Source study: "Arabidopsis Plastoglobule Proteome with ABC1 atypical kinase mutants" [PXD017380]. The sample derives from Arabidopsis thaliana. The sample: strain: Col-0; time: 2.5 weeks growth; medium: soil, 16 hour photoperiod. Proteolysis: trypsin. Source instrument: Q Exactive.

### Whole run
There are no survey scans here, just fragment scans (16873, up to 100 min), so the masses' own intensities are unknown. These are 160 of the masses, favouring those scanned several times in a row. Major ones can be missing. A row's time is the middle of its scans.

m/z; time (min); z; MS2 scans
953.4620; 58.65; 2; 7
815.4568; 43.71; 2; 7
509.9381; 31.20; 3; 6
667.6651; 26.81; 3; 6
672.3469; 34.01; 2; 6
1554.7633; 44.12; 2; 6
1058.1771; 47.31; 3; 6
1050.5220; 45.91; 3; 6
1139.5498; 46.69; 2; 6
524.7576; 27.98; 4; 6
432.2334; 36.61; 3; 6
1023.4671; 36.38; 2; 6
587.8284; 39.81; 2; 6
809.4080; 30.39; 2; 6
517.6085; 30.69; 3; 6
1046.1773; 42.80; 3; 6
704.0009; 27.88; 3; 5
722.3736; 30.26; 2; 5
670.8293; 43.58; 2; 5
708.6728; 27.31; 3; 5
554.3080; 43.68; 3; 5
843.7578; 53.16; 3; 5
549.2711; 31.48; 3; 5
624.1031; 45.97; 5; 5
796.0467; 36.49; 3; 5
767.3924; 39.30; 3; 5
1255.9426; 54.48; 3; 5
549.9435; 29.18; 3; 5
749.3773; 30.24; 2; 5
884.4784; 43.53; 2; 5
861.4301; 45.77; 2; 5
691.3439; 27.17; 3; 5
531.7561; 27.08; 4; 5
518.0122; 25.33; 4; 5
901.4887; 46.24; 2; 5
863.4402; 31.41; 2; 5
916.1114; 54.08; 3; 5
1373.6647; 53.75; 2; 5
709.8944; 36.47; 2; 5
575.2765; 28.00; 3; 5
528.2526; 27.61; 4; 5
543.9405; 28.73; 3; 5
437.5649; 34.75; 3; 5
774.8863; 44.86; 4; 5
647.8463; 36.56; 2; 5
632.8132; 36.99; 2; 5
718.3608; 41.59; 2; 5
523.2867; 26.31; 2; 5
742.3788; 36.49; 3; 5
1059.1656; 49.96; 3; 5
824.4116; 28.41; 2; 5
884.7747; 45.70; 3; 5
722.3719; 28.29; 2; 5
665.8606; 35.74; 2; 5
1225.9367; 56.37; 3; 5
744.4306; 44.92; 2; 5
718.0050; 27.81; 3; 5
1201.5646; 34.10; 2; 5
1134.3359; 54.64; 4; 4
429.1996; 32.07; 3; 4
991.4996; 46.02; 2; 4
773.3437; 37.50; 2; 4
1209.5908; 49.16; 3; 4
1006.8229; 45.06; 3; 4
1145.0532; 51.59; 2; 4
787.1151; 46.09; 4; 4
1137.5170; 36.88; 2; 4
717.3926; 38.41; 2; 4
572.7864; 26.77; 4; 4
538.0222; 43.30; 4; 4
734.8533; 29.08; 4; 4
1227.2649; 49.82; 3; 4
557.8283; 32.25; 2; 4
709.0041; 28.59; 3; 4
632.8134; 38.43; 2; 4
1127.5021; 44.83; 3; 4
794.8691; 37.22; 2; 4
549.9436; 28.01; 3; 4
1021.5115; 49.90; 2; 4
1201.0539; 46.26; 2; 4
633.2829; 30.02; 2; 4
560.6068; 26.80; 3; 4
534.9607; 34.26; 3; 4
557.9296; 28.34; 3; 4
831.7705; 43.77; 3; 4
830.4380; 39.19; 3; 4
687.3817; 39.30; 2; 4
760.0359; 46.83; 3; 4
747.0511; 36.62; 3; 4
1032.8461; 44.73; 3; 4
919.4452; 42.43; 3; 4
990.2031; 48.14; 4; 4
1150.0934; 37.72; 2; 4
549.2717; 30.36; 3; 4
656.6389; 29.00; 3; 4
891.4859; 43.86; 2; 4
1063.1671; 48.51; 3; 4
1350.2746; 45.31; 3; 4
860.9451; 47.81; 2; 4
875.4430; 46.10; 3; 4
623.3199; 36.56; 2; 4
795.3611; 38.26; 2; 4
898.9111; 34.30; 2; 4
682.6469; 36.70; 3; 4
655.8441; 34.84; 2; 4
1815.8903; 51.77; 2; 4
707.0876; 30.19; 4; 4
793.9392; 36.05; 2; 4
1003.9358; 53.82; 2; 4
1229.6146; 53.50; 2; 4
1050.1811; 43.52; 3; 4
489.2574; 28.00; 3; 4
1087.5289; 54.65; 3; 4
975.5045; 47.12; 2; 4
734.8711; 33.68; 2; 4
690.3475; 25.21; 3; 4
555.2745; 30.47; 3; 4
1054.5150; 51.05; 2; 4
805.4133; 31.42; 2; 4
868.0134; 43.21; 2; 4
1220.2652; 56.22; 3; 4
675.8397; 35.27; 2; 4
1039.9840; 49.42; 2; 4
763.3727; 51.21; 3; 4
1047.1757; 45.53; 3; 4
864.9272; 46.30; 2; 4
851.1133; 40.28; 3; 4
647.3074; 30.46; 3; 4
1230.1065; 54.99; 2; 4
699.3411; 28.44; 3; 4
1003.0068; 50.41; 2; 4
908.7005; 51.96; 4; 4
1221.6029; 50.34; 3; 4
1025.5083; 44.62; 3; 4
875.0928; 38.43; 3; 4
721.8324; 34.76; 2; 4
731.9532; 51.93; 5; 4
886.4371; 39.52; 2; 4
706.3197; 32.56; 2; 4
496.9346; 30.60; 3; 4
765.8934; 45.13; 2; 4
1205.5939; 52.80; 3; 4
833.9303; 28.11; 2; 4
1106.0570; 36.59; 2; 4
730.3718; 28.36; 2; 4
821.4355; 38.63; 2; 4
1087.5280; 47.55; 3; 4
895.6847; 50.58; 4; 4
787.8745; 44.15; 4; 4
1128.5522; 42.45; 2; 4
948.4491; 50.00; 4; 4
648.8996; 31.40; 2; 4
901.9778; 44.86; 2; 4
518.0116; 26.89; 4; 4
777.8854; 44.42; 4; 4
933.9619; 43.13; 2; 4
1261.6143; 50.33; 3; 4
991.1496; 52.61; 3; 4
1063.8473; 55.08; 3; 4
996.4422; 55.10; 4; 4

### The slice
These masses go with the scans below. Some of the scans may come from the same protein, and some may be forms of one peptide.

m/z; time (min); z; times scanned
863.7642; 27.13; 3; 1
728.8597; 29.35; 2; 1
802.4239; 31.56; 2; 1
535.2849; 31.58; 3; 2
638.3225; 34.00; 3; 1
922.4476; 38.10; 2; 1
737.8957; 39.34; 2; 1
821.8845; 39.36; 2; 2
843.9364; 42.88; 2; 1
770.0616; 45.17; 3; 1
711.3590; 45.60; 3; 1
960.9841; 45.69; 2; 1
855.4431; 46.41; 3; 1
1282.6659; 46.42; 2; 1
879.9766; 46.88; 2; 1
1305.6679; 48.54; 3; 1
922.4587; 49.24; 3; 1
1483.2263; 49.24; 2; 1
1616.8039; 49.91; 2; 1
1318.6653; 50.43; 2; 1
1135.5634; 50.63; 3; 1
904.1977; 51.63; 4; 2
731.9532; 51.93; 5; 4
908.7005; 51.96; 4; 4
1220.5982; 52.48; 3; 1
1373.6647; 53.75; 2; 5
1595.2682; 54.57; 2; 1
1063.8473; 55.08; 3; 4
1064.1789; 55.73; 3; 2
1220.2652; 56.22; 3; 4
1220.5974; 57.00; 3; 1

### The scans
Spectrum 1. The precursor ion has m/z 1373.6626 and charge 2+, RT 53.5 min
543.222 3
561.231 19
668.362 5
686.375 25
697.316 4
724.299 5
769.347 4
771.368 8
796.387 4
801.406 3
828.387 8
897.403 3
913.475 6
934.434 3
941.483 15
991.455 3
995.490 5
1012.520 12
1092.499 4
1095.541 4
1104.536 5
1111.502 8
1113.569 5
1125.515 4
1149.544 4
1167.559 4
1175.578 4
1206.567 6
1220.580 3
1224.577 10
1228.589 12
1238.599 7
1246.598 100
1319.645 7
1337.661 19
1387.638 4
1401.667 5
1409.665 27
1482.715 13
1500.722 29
Best candidate: VAGDGPLGEAEDLLYPGGSFDPLGLATD
Conf.: highly likely, 90%
Source protein: Chlorophyll a-b binding protein 2, chloroplastic (LHCB1.1, P0CJ48) (or a close relative)
Fragment assignments:
686.375  y7
801.406  y8
1149.544  y12
1246.598  y13
1409.665  y14
796.387  b9
1111.502  b12
1224.577  b13
1337.661  b14
1500.722  b15
668.362  y7-18
1228.589  y13-18
1206.567  b13-18
1319.645  b14-18
1482.715  b15-18
561.231  PGGSFD internal

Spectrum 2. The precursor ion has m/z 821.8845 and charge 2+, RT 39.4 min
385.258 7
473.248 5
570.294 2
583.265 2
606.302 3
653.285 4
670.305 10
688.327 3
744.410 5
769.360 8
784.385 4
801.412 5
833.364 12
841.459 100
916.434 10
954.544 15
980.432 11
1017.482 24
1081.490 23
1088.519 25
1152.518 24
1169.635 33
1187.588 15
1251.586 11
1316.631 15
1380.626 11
Best candidate: VYEVATFYSM(+15.99)FNR
Conf.: almost certain, 99%
Source protein: NADH dehydrogenase [ubiquinone] flavoprotein 2, mitochondrial (At4g02580, O22769)
Fragment assignments:
583.265  y4
670.305  y5
833.364  y6
980.432  y7
1081.490  y8
1152.518  y9
1251.586  y10
1380.626  y11
606.302  y5-64
769.360  y6-64
916.434  y7-64
1017.482  y8-64
1088.519  y9-64
1187.588  y10-64
1316.631  y11-64
Probably mixed in: TSGNLSQIPPFDIPR (2+), giving y3 385.258, b7 688.327, y6 744.410, b8 801.412, y7 841.459, y8 954.544, y10 1169.635

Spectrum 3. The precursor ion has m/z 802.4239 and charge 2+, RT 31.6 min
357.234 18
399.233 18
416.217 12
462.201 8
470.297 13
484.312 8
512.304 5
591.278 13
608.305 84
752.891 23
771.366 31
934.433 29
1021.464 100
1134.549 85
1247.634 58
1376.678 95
Best candidate: VKEILSYYPSNYK
Conf.: almost certain, 99%
Source protein: NADH dehydrogenase [ubiquinone] flavoprotein 2, mitochondrial (At4g02580, O22769)
Fragment assignments:
608.305  y5
771.366  y6
934.433  y7
1021.464  y8
1134.549  y9
1247.634  y10
1376.678  y11
752.891  y12^2
470.297  b4
591.278  y5-17
462.201  YPSN internal
484.312  KEIL internal

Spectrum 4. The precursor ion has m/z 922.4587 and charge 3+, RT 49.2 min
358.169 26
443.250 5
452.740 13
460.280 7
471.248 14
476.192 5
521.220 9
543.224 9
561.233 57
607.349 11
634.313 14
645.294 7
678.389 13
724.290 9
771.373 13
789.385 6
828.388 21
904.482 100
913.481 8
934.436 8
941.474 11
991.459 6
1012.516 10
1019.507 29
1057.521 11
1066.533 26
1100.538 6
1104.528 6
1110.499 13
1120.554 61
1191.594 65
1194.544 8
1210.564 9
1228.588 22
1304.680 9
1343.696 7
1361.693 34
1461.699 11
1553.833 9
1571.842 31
Best candidate: EDLLYPGGSFDPLGLATDPEAFAELK
Conf.: highly likely, 90%
Source protein: Chlorophyll a-b binding protein 2, chloroplastic (LHCB1.1, P0CJ48) (or a close relative)
Fragment assignments:
460.280  y4
607.349  y5
678.389  y6
904.482  y8
452.740  y8^2
1019.507  y9
1120.554  y10
1191.594  y11
1304.680  y12
1361.693  y13
1571.842  y15
1066.533  y21^2
471.248  b4
634.313  b5
1194.544  b11
1461.699  b14
443.250  y4-17
1343.696  y13-18
1553.833  y15-18
1057.521  y21-18^2
561.233  PGGSFD internal
645.294  PEAFAE internal

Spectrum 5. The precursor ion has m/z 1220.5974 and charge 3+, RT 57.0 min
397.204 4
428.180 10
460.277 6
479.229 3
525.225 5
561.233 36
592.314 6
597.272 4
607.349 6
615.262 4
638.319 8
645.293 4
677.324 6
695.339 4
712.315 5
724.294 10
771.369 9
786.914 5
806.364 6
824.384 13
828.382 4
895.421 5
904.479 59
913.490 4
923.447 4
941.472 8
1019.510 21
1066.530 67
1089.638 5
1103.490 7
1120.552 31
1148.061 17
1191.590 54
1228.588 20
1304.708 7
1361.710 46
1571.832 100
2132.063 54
Best candidate: (+27.99)-VAGDGPLGEAEDLLYPGGSFDPLGLATDPEAFAELK
Conf.: less likely, 35%
Source protein: Chlorophyll a-b binding protein 2, chloroplastic (LHCB1.1, P0CJ48) (or a close relative), if the peptide is right
Fragment assignments:
460.277  y4
607.349  y5
904.479  y8
1019.510  y9
1120.552  y10
1191.590  y11
1361.710  y13
1571.832  y15
2132.063  y21
1066.530  y21^2
1148.061  y22^2
428.180  b5
525.225  b6
638.319  b7
695.339  b8
824.384  b9
895.421  b10
677.324  b8-18
806.364  b9-18
561.233  PGGSFD internal
645.293  PEAFAE internal

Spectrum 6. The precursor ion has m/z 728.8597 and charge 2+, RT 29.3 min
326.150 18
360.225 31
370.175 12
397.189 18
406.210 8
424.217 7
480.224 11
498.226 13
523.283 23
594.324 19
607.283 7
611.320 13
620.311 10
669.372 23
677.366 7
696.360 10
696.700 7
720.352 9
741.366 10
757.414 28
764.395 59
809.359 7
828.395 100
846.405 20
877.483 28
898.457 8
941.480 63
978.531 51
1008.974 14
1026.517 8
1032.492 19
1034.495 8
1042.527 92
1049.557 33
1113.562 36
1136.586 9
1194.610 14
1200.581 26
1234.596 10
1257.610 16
Best candidate: AGAGSATLSM(+15.99)AYAAAK
Conf.: almost certain, 99%
Source protein: Malate dehydrogenase 2, peroxisomal (PMDH2, Q9ZP05)
Fragment assignments:
360.225  y4
523.283  y5
594.324  y6
741.366  y7
828.395  y8
941.480  y9
1042.527  y10
1113.562  y11
1200.581  y12
1257.610  y13
677.366  y7-64
764.395  y8-64
877.483  y9-64
978.531  y10-64
1049.557  y11-64
620.311  y13-18^2
326.150  b5-18
397.189  b6-18
498.226  b7-18
611.320  b8-18
720.352  prec-17^2

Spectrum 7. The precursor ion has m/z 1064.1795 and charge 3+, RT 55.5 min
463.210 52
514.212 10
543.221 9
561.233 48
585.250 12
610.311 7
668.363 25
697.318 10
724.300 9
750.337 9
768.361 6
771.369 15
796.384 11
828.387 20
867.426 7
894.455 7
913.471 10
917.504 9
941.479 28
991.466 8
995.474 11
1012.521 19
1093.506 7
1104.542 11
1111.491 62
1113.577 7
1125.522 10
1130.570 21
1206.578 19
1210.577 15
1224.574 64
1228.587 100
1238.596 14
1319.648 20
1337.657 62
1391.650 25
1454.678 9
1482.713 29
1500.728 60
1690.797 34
Relative to scan 1, the neutral mass is about 444.21 Da heavier. Recurring here: scan 1's b9, b12, b13, b14 and b15. Moved by the same mass: that scan's y7 to 1130.570 (y11 here), y13 to 1690.797 (y17 here).
Best candidate: VAGDGPLGEAEDLLYPGGSFDPLGLATDPEAF
Conf.: highly likely, 90%
Source protein: Chlorophyll a-b binding protein 2, chloroplastic (LHCB1.1, P0CJ48) (or a close relative)
Fragment assignments:
463.210  y4
750.337  y7
1130.570  y11
1690.797  y17
610.311  b7
796.384  b9
867.426  b10
1111.491  b12
1224.574  b13
1337.657  b14
1500.728  b15
1206.578  b13-18
1319.648  b14-18
1482.713  b15-18
561.233  PGGSFD internal

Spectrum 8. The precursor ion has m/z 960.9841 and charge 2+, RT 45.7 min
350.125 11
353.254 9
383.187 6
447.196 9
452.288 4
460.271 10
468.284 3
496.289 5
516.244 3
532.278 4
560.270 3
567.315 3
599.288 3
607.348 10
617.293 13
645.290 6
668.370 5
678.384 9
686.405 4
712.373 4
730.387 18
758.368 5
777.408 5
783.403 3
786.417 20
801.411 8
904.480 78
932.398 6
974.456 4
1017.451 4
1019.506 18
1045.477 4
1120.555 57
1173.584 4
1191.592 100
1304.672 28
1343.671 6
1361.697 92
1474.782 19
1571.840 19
Against scan 4, this peptide measures about 844.40 Da lighter. The peaks in common include that scan's y6, y8, y9, y10, y11, y12, y13 and y15. Moved by the same mass: that scan's b14 to 617.293 (b6 here).
Best candidate: SFDPLGLATDPEAFAELK
Conf.: almost certain, 99%
Source protein: Chlorophyll a-b binding protein 2, chloroplastic (LHCB1.1, P0CJ48) (or a close relative)
Fragment assignments:
460.271  y4
607.348  y5
678.384  y6
904.480  y8
1019.506  y9
1120.555  y10
1191.592  y11
1304.672  y12
1361.697  y13
1474.782  y14
1571.840  y15
786.417  y15^2
560.270  b5
617.293  b6
730.387  b7
801.411  b8
1173.584  y11-18
1343.671  y13-18
777.408  y15-18^2
599.288  b6-18
712.373  b7-18
783.403  b8-18
532.278  a5
452.288  PLGLA internal
516.244  PEAFA internal
645.290  PEAFAE internal

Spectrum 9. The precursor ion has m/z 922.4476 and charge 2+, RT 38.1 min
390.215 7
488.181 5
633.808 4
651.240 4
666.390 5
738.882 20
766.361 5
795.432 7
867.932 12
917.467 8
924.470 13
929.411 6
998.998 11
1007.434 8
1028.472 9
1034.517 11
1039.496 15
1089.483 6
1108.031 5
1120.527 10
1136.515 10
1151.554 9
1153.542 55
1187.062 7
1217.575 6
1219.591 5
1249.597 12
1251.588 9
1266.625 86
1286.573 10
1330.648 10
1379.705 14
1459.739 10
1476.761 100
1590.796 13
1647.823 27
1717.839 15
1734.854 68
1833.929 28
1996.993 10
Best candidate: not identified

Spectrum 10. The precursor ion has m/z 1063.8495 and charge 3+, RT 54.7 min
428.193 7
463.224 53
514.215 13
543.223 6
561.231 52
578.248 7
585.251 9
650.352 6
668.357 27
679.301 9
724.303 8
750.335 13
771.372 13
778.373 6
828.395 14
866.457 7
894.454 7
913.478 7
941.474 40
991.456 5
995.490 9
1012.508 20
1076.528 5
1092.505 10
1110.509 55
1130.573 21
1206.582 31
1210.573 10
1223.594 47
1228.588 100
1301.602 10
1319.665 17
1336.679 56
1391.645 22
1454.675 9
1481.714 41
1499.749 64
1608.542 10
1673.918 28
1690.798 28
Best candidate: VAGNGPLGEAEDLLYPGGSFDPLGLATDPEAF
Conf.: highly likely, 90%
Source protein: Chlorophyll a-b binding protein 2, chloroplastic (LHCB1.1, P0CJ48) (or a close relative)
Fragment assignments:
463.224  y4
578.248  y5
679.301  y6
750.335  y7
1130.573  y11
1690.798  y17
995.490  b11
1110.509  b12
1223.594  b13
1336.679  b14
1499.749  b15
778.373  b9-17
1092.505  b12-18
1206.582  b13-17
1319.665  b14-17
1481.714  b15-18
561.231  PGGSFD internal

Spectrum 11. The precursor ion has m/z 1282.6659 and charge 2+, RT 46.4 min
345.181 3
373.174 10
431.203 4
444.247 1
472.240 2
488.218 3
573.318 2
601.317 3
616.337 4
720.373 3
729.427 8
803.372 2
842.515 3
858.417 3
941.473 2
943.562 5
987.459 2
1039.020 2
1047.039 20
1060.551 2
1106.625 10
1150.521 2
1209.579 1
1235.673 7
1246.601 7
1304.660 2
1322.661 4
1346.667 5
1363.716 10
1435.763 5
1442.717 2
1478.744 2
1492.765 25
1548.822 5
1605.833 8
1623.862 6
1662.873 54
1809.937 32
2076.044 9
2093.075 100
Best candidate: VSGEVPWFGIEQEYTLLQQNVK
Conf.: highly likely, 90%
Source protein: Glutamine synthetase, chloroplastic/mitochondrial (GLN2, Q43127)
Fragment assignments:
616.337  y5
729.427  y6
842.515  y7
943.562  y8
1106.625  y9
1235.673  y10
1363.716  y11
1492.765  y12
1605.833  y13
1662.873  y14
1809.937  y15
2093.075  y17
1047.039  y17^2
373.174  b4
472.240  b5
2076.044  y17-17
444.247  a5
601.317  PWFGI internal

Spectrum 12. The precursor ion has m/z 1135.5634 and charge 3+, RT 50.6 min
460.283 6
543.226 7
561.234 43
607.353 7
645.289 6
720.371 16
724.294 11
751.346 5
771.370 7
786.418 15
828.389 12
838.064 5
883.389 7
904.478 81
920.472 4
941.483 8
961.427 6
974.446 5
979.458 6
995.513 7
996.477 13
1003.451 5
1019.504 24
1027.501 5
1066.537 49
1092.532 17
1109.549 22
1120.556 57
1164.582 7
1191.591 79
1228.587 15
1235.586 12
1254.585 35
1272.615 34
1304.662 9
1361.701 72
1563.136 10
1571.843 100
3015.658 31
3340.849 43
Compared with scan 4, the neutral mass is about 639.31 Da heavier. Shared peaks include that scan's y8, y9, y10, y11, y12, y13, y15 and y21^2.
Best candidate: DGPLGEAEDLLYPGGSFDPLGLATDPEAFAELK
Conf.: highly likely, 90%
Source protein: Chlorophyll a-b binding protein 2, chloroplastic (LHCB1.1, P0CJ48) (or a close relative)
Fragment assignments:
460.283  y4
607.353  y5
904.478  y8
1019.504  y9
1120.556  y10
1191.591  y11
1304.662  y12
1361.701  y13
1571.843  y15
786.418  y15^2
1066.537  y21^2
1092.532  b11-18
561.234  PGGSFD internal
645.289  PEAFAE internal

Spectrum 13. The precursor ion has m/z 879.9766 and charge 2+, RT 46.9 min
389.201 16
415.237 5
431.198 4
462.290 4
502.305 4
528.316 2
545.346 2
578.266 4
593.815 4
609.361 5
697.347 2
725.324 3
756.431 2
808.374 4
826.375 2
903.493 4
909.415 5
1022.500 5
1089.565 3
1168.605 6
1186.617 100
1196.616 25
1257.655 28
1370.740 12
Best candidate: FLQLAPGEFFFTTLK
Conf.: almost certain, 99%
Source protein: Sec-independent protein translocase protein TATC, chloroplastic (TATC, Q9SJV5)
Fragment assignments:
462.290  y4
609.361  y5
756.431  y6
903.493  y7
1089.565  y9
1186.617  y10
593.815  y10^2
1257.655  y11
1370.740  y12
502.305  b4
1168.605  y10-18
578.266  PGEFF internal

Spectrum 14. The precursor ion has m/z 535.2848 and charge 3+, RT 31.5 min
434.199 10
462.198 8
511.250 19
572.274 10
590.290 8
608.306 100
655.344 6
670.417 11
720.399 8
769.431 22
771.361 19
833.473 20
Best candidate: VKEILSYYPSNYK
Conf.: highly likely, 90%
Source protein: NADH dehydrogenase [ubiquinone] flavoprotein 2, mitochondrial (At4g02580, O22769)
Fragment assignments:
511.250  y4
608.306  y5
771.361  y6
670.417  b6
833.473  b7
590.290  y5-18
462.198  YPSN internal

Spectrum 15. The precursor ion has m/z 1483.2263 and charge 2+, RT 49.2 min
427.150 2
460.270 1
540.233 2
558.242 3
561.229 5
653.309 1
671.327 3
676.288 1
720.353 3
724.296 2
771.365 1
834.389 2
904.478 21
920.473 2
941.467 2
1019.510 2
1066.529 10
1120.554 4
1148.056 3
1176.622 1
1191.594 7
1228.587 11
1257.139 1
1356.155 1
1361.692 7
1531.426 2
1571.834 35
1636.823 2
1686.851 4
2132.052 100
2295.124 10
Relative to scan 4, the neutral mass is about 200.08 Da heavier. Recurring here: scan 4's y4, y8, y9, y10, y11, y13, y15 and y21^2. Moved by the same mass: scan 4's b4 to 671.327 (b6 here), b5 to 834.389 (b7 here).
Best candidate: EAEDLLYPGGSFDPLGLATDPEAFAELK
Conf.: highly likely, 90%
Source protein: Chlorophyll a-b binding protein 2, chloroplastic (LHCB1.1, P0CJ48) (or a close relative)
Fragment assignments:
460.270  y4
904.478  y8
1019.510  y9
1120.554  y10
1191.594  y11
1361.692  y13
1571.834  y15
1686.851  y16
2132.052  y21
1066.529  y21^2
2295.124  y22
1148.056  y22^2
558.242  b5
671.327  b6
834.389  b7
427.150  b4-18
540.233  b5-18
653.309  b6-18
561.229  PGGSFD internal

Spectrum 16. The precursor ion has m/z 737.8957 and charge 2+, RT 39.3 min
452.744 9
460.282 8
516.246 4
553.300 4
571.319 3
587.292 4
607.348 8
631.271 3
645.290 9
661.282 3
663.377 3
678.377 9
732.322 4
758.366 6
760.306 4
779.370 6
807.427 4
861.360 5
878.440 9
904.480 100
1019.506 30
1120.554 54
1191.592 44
Compared with scan 8, this peptide measures about 446.18 Da lighter. Shared peaks include scan 8's y4, y5, y8, y9, y10 and y11.
Best candidate: LGLATDPEAFAELK
Conf.: almost certain, 99%
Source protein: Chlorophyll a-b binding protein 2, chloroplastic (LHCB1.1, P0CJ48) (or a close relative)
Fragment assignments:
460.282  y4
607.348  y5
807.427  y7
904.480  y8
452.744  y8^2
1019.506  y9
1120.554  y10
1191.592  y11
587.292  y11-18^2
553.300  b6-18
516.246  PEAFA internal
645.290  PEAFAE internal

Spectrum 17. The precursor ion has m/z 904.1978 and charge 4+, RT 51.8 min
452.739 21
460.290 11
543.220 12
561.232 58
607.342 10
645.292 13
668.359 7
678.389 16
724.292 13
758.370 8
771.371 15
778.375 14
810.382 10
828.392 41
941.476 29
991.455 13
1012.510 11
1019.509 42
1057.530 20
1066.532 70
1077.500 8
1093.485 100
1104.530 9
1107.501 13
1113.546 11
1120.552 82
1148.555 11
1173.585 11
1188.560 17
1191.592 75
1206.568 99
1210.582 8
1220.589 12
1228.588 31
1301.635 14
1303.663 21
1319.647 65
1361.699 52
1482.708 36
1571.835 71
Best candidate: VAGN(-17.03)GPLGEAEDLLYPGGSFDPLGLATDPEAFAELK
Conf.: less likely, 35%
Source protein: Chlorophyll a-b binding protein 2, chloroplastic (LHCB1.1, P0CJ48) (or a close relative), if the peptide is right
Fragment assignments:
607.342  y5
678.389  y6
452.739  y8^2
1019.509  y9
1120.552  y10
1191.592  y11
1361.699  y13
1571.835  y15
1066.532  y21^2
778.375  b9
1093.485  b12
1206.568  b13
1319.647  b14
1482.708  b15
1173.585  y11-18
1057.530  y21-18^2
1188.560  b13-18
1301.635  b14-18
561.232  PGGSFD internal
645.292  PEAFAE internal

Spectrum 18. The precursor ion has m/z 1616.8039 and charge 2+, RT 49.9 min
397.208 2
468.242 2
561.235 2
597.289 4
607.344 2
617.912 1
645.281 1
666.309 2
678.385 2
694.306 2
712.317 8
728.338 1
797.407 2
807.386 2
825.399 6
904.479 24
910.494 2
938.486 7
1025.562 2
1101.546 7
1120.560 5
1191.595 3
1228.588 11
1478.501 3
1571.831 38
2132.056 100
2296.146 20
Relative to scan 12, the neutral mass is about 172.08 Da lighter. Shared peaks include scan 12's y5, y8, y10, y11 and y15.
Best candidate: PLGEAEDLLYPGGSFDPLGLATDPEAFAELK
Conf.: highly likely, 90%
Source protein: Chlorophyll a-b binding protein 2, chloroplastic (LHCB1.1, P0CJ48) (or a close relative)
Fragment assignments:
607.344  y5
678.385  y6
904.479  y8
1120.560  y10
1191.595  y11
1571.831  y15
2132.056  y21
397.208  b4
468.242  b5
597.289  b6
712.317  b7
825.399  b8
938.486  b9
1101.546  b10
694.306  b7-18
807.386  b8-18
797.407  a8
910.494  a9
561.235  PGGSFD internal

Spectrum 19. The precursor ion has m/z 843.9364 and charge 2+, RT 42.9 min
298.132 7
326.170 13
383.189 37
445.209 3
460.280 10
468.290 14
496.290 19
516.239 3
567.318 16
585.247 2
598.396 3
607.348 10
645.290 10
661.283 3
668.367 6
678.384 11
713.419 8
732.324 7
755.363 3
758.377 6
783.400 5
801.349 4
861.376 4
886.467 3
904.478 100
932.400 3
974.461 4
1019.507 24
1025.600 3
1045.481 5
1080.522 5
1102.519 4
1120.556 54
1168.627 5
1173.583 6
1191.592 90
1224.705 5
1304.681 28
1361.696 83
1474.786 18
Against scan 16, the neutral mass is about 212.08 Da heavier. The peaks in common include scan 16's y4, y5, y8, y9, y10 and y11.
Best candidate: DPLGLATDPEAFAELK
Conf.: almost certain, 99%
Source protein: Chlorophyll a-b binding protein 2, chloroplastic (LHCB1.1, P0CJ48) (or a close relative)
Fragment assignments:
460.280  y4
607.348  y5
678.384  y6
904.478  y8
1019.507  y9
1120.556  y10
1191.592  y11
1304.681  y12
1361.696  y13
1474.786  y14
326.170  b3
383.189  b4
567.318  b6
668.367  b7
783.400  b8
1080.522  b11
886.467  y8-18
1173.583  y11-18
445.209  PEAF internal
645.290  PEAFAE internal

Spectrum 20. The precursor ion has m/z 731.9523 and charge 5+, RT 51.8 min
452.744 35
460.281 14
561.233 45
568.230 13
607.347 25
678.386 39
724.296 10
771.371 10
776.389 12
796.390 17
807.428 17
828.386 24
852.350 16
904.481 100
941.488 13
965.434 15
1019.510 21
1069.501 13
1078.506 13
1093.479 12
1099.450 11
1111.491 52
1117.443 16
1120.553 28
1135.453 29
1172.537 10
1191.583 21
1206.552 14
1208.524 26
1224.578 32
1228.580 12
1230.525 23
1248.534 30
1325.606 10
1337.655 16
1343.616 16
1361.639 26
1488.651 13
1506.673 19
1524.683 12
Best candidate: VAGDGPLGEAEDLLYPGGSFDPLGLATDPEAFAELK and an aluminium ion in place of three protons (+23.958 Da), position not fixed by the fragments
Conf.: about even, 40%
Source protein: Chlorophyll a-b binding protein 2, chloroplastic (LHCB1.1, P0CJ48) (or a close relative), if the peptide is right
Fragment assignments:
460.281  y4
607.347  y5
678.386  y6
807.428  y7
904.481  y8
452.744  y8^2
1019.510  y9
1120.553  y10
1191.583  y11
796.390  b9
1135.453  b12
1248.534  b13
1361.639  b14
1524.683  b15
1117.443  b12-18
1230.525  b13-18
1343.616  b14-18
1506.673  b15-18
561.233  PGGSFD internal

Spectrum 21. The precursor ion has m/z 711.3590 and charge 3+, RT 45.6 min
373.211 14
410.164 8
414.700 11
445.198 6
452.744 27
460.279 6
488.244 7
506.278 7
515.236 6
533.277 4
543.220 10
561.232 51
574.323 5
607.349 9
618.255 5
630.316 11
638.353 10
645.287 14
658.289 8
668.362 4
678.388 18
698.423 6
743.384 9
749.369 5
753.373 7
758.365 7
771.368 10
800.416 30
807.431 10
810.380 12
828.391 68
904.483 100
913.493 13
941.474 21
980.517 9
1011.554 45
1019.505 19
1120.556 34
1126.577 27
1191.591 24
Compared with scan 8, the neutral mass is about 211.10 Da heavier. The peaks in common include scan 8's y4, y5, y6, y8, y9, y10 and y11. Shifted by that mass: that scan's b5 to 771.368 (b8 here), b6 to 828.391 (b9 here), b7 to 941.474 (b10 here).
Best candidate: PGGSFDPLGLATDPEAFAELK
Conf.: almost certain, 99%
Source protein: Chlorophyll a-b binding protein 2, chloroplastic (LHCB1.1, P0CJ48) (or a close relative)
Fragment assignments:
460.279  y4
607.349  y5
678.388  y6
807.431  y7
904.483  y8
452.744  y8^2
1019.505  y9
1120.556  y10
1191.591  y11
561.232  b6
658.289  b7
771.368  b8
828.391  b9
941.474  b10
543.220  b6-18
810.380  b9-18
645.287  PEAFAE internal

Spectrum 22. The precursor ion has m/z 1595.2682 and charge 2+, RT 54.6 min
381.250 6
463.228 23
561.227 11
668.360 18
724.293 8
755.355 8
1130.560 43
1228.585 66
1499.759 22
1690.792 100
The same neutral mass as scan 10, at another charge and at about the same time. The peaks in common include scan 10's b15, y4, y11 and y17.
Best candidate: VAGNGPLGEAEDLLYPGGSFDPLGLATDPEAF
Conf.: about even, 60%
Source protein: Chlorophyll a-b binding protein 2, chloroplastic (LHCB1.1, P0CJ48) (or a close relative), if the peptide is right
Fragment assignments:
463.228  y4
1130.560  y11
1690.792  y17
1499.759  b15
381.250  PLGL internal
561.227  PGGSFD internal

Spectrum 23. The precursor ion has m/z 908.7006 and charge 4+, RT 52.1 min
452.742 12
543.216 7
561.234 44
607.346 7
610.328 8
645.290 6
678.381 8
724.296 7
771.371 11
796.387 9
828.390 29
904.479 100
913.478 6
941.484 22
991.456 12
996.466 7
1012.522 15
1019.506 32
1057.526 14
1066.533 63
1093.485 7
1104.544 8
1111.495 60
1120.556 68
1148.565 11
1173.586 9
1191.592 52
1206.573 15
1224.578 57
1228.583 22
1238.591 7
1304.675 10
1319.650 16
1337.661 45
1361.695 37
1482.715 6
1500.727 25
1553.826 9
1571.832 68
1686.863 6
Against scan 12, this peptide measures about 227.10 Da heavier. Recurring here: that scan's y8, y9, y10, y11, y12, y13, y15 and y21^2.
Best candidate: VAGDGPLGEAEDLLYPGGSFDPLGLATDPEAFAELK
Conf.: highly likely, 90%
Source protein: Chlorophyll a-b binding protein 2, chloroplastic (LHCB1.1, P0CJ48) (or a close relative)
Fragment assignments:
607.346  y5
678.381  y6
904.479  y8
452.742  y8^2
1019.506  y9
1120.556  y10
1191.592  y11
1304.675  y12
1361.695  y13
1571.832  y15
1686.863  y16
1066.533  y21^2
796.387  b9
996.466  b11
1111.495  b12
1224.578  b13
1337.661  b14
1500.727  b15
1173.586  y11-18
1553.826  y15-18
1057.526  y21-18^2
1093.485  b12-18
1206.573  b13-18
1319.650  b14-18
1482.715  b15-18
561.234  PGGSFD internal
645.290  PEAFAE internal

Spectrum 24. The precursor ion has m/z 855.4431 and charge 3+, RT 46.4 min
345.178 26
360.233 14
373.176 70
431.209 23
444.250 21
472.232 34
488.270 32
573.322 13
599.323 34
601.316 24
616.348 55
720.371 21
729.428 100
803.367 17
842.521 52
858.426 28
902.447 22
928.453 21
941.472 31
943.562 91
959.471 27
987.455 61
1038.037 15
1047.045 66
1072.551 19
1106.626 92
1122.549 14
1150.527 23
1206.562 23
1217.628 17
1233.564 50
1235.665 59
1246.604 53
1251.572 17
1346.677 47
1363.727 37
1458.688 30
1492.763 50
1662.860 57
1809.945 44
Same neutral mass as scan 11, at another charge and at about the same time. Shared peaks include that scan's y8, y9, y10, y11, y12, y14, y15 and y17^2.
Best candidate: VSGEVPWFGIEQEYTLLQQNVK
Conf.: almost certain, 99%
Source protein: Glutamine synthetase, chloroplastic/mitochondrial (GLN2, Q43127)
Fragment assignments:
616.348  y5
729.428  y6
842.521  y7
943.562  y8
1106.626  y9
1235.665  y10
1363.727  y11
1492.763  y12
1662.860  y14
1809.945  y15
1047.045  y17^2
373.176  b4
902.447  b8
959.471  b9
1072.551  b10
1458.688  b13
599.323  y5-17
1038.037  y17-18^2
345.178  a4
431.209  PWF internal
601.316  PWFGI internal

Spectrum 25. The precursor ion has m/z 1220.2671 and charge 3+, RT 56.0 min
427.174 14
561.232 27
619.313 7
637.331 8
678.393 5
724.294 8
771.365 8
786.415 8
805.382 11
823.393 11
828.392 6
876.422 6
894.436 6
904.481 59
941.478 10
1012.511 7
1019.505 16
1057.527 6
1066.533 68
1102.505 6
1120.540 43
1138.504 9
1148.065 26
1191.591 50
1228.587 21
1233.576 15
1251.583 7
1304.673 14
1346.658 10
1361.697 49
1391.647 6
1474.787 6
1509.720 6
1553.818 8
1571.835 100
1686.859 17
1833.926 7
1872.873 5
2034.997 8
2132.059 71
Best candidate: none found

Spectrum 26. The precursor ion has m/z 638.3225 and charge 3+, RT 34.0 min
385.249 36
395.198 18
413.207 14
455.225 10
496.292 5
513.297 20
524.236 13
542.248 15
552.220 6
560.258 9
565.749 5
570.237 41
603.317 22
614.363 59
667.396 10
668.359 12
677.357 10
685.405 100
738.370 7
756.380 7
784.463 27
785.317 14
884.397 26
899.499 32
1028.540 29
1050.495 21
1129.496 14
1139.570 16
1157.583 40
Best candidate: ESITEPVEEDVATQPIR
Conf.: almost certain, 99%
Source protein: Protein FATTY ACID EXPORT 1, chloroplastic (FAX1, Q93V66)
Fragment assignments:
614.363  y5
685.405  y6
784.463  y7
899.499  y8
1028.540  y9
1157.583  y10
677.357  y12^2
560.258  b5
756.380  b7
1129.496  b10
496.292  y4-17
667.396  y6-18
1139.570  y10-18
413.207  b4-18
542.248  b5-18
738.370  b7-18

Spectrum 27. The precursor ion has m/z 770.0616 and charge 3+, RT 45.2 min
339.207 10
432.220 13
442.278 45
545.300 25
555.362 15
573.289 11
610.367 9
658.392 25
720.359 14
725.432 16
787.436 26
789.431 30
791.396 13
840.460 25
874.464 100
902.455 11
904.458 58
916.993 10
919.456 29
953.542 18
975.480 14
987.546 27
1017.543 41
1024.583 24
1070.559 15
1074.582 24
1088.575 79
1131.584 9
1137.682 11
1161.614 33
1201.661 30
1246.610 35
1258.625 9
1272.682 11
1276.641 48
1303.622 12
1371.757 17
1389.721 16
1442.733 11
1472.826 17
Best candidate: SKEEVFAQIDSSLSELLQER
Conf.: almost certain, 99%
Source protein: Adenylate kinase 2, chloroplastic (At5g47840, Q9FIJ7)
Fragment assignments:
432.220  y3
545.300  y4
658.392  y5
787.436  y6
874.464  y7
987.546  y8
1074.582  y9
1161.614  y10
1276.641  y11
1389.721  y12
573.289  b5
720.359  b6
791.396  b7
919.456  b8
1258.625  y11-18
1303.622  b12-18

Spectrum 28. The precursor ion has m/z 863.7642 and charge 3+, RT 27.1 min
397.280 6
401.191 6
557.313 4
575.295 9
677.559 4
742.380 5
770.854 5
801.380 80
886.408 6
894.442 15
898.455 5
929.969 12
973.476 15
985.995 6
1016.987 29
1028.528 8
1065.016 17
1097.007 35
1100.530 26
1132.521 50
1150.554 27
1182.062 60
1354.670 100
Best candidate: IIVAC(+57.02)SSAGTM(+15.99)KPTQNLPEGQQSR
Conf.: almost certain, 99%
Source protein: Rhodanese-like domain-containing protein 14, chloroplastic (At4g27700, Q94A65)
Fragment assignments:
575.295  y5
801.380  y7
401.191  y7^2
1028.528  y9
1354.670  y12
894.442  y16^2
929.969  y17^2
973.476  y18^2
1016.987  y19^2
1097.007  y20^2
1132.521  y21^2
1182.062  y22^2
397.280  b4
557.313  b5
1100.530  b21^2

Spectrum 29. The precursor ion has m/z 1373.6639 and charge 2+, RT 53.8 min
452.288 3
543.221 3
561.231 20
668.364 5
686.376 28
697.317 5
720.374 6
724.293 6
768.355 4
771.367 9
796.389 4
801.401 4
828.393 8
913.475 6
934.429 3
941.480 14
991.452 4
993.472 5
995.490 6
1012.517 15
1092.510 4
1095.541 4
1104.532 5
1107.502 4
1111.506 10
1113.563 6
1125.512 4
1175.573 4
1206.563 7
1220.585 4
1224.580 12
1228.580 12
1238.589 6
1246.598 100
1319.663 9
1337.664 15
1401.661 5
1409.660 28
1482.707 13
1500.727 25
Same precursor as scan 1 and at about the same time. Recurring here: that scan's b12, b13, b14, b15, y7, y8, y13 and y14.
Best candidate: VAGDGPLGEAEDLLYPGGSFDPLGLATD
Conf.: highly likely, 90%
Source protein: Chlorophyll a-b binding protein 2, chloroplastic (LHCB1.1, P0CJ48) (or a close relative)
Fragment assignments:
686.376  y7
801.401  y8
1246.598  y13
1409.660  y14
796.389  b9
1111.506  b12
1224.580  b13
1337.664  b14
1500.727  b15
668.364  y7-18
1228.580  y13-18
1206.563  b13-18
1319.663  b14-18
1482.707  b15-18
452.288  PLGLA internal
561.231  PGGSFD internal

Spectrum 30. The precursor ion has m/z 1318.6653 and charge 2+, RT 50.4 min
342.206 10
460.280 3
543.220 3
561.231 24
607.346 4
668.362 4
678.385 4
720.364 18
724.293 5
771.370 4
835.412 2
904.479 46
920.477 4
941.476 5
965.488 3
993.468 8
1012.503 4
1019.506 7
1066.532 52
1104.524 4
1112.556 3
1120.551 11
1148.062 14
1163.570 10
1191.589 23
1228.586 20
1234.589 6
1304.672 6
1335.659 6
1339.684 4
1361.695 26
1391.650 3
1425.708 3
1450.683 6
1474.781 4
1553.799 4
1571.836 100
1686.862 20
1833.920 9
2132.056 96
Compared with scan 4, the neutral mass is about 129.04 Da lighter. Shared peaks include that scan's y8, y9, y10, y11, y12, y13, y15 and y21^2. Shifted by that mass: scan 4's b4 to 342.206 (b3 here).
Best candidate: DLLYPGGSFDPLGLATDPEAFAELK
Conf.: almost certain, 99%
Source protein: Chlorophyll a-b binding protein 2, chloroplastic (LHCB1.1, P0CJ48) (or a close relative)
Fragment assignments:
460.280  y4
607.346  y5
678.385  y6
904.479  y8
1019.506  y9
1120.551  y10
1191.589  y11
1304.672  y12
1361.695  y13
1474.781  y14
1571.836  y15
1686.862  y16
1833.920  y17
2132.056  y21
1066.532  y21^2
1148.062  y22^2
342.206  b3
561.231  PGGSFD internal

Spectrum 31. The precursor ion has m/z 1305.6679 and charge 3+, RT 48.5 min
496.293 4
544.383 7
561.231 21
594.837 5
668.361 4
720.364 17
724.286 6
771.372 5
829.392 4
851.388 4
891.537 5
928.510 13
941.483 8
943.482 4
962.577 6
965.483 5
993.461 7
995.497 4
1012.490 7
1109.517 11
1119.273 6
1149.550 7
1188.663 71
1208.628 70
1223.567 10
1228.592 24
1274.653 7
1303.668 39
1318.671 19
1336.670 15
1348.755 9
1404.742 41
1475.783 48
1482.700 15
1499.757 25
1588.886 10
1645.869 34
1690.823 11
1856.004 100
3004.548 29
Best candidate: VAGNGPLGEAEDLLYPGGSFDPLGLATDPEAFAELK(+57.02)VK
Conf.: less likely, 35%
Source protein: Chlorophyll a-b binding protein 2, chloroplastic (LHCB1.1, P0CJ48) (or a close relative), if the peptide is right
Fragment assignments:
544.383  y4
891.537  y7
962.577  y8
1188.663  y10
594.837  y10^2
1303.668  y11
1404.742  y12
1475.783  y13
1588.886  y14
1645.869  y15
1856.004  y17
928.510  y17^2
1208.628  y23^2
995.497  b11
1223.567  b13
1336.670  b14
1499.757  b15
1318.671  b14-18
1482.700  b15-17
561.231  PGGSFD internal

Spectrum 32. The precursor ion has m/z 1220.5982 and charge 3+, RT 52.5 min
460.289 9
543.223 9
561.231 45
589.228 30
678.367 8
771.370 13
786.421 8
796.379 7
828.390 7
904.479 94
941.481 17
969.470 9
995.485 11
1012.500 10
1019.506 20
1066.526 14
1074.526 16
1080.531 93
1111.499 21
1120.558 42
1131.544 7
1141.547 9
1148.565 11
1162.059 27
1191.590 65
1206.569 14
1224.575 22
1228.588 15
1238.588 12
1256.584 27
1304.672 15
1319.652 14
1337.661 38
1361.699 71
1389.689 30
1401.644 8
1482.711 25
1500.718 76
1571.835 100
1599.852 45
Best candidate: VAGDGPLGEAEDLLYPGGS(+27.99)FDPLGLATDPEAFAELK
Conf.: less likely, 35%
Source protein: Chlorophyll a-b binding protein 2, chloroplastic (LHCB1.1, P0CJ48) (or a close relative), if the peptide is right
Fragment assignments:
904.479  y8
1019.506  y9
1120.558  y10
1191.590  y11
1304.672  y12
1361.699  y13
1571.835  y15
786.421  y15^2
1080.531  y21^2
1162.059  y22^2
796.379  b9
1111.499  b12
1224.575  b13
1337.661  b14
1500.718  b15
1206.569  b13-18
1319.652  b14-18
1482.711  b15-18
589.228  PGGS(+27.99)FD internal

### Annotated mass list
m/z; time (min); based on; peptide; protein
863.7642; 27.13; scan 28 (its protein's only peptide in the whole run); IIVAC(+57.02)SSAGTM(+15.99)KPTQNLPEGQQSR; At4g27700 (rests on one peptide)
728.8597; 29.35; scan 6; AGAGSATLSM(+15.99)AYAAAK; PMDH2
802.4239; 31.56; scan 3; VKEILSYYPSNYK; At4g02580
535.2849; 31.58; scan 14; VKEILSYYPSNYK; At4g02580
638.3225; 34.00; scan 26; ESITEPVEEDVATQPIR; FAX1
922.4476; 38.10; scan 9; unassigned; -
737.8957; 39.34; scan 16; LGLATDPEAFAELK; LHCB1.1 (or a close relative)
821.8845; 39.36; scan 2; VYEVATFYSM(+15.99)FNR; At4g02580
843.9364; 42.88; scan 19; DPLGLATDPEAFAELK; LHCB1.1 (or a close relative)
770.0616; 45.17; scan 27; SKEEVFAQIDSSLSELLQER; At5g47840
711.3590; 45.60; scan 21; PGGSFDPLGLATDPEAFAELK; LHCB1.1 (or a close relative)
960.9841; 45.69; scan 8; SFDPLGLATDPEAFAELK; LHCB1.1 (or a close relative)
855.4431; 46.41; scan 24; VSGEVPWFGIEQEYTLLQQNVK; GLN2
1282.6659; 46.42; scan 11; VSGEVPWFGIEQEYTLLQQNVK; GLN2
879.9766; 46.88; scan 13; FLQLAPGEFFFTTLK; TATC
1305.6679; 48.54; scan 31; VAGNGPLGEAEDLLYPGGSFDPLGLATDPEAFAELK(+57.02)VK (only a guess); LHCB1.1 (or a close relative), if the peptide is right
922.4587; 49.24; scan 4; EDLLYPGGSFDPLGLATDPEAFAELK; LHCB1.1 (or a close relative)
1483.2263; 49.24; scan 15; EAEDLLYPGGSFDPLGLATDPEAFAELK; LHCB1.1 (or a close relative)
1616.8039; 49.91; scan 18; PLGEAEDLLYPGGSFDPLGLATDPEAFAELK; LHCB1.1 (or a close relative)
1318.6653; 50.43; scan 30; DLLYPGGSFDPLGLATDPEAFAELK; LHCB1.1 (or a close relative)
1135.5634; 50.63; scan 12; DGPLGEAEDLLYPGGSFDPLGLATDPEAFAELK; LHCB1.1 (or a close relative)
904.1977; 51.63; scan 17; VAGN(-17.03)GPLGEAEDLLYPGGSFDPLGLATDPEAFAELK (only a guess); LHCB1.1 (or a close relative), if the peptide is right
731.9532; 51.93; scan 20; VAGDGPLGEAEDLLYPGGSFDPLGLATDPEAFAELK, carrying an aluminium ion in place of three protons (+23.958 Da) at an undetermined site (only a guess); LHCB1.1 (or a close relative), if the peptide is right
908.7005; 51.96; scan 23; VAGDGPLGEAEDLLYPGGSFDPLGLATDPEAFAELK; LHCB1.1 (or a close relative)
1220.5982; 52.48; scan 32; VAGDGPLGEAEDLLYPGGS(+27.99)FDPLGLATDPEAFAELK (only a guess); LHCB1.1 (or a close relative), if the peptide is right
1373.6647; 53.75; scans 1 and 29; VAGDGPLGEAEDLLYPGGSFDPLGLATD; LHCB1.1 (or a close relative)
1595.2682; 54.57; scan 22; VAGNGPLGEAEDLLYPGGSFDPLGLATDPEAF (uncertain); LHCB1.1 (or a close relative), if the peptide is right
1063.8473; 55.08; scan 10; VAGNGPLGEAEDLLYPGGSFDPLGLATDPEAF; LHCB1.1 (or a close relative)
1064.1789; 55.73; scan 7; VAGDGPLGEAEDLLYPGGSFDPLGLATDPEAF; LHCB1.1 (or a close relative)
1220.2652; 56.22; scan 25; unassigned; -
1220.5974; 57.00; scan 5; (+27.99)-VAGDGPLGEAEDLLYPGGSFDPLGLATDPEAFAELK (only a guess); LHCB1.1 (or a close relative), if the peptide is right

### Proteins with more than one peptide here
- Scans 1, 4, 7, 8, 10, 12, 15, 16, 18, 19, 21, 23, 29 and 30: 13 peptides of Chlorophyll a-b binding protein 2, chloroplastic (LHCB1.1, P0CJ48). These scans cover residues 177-212 of its 267 residues. Each could also come from a close relative. Scans 5, 17, 20, 22, 31 and 32 may belong here too.
- Scans 2, 3 and 14: 2 peptides of NADH dehydrogenase [ubiquinone] flavoprotein 2, mitochondrial (At4g02580, O22769). These scans cover residues 57-69 and 107-119 of its 255 residues.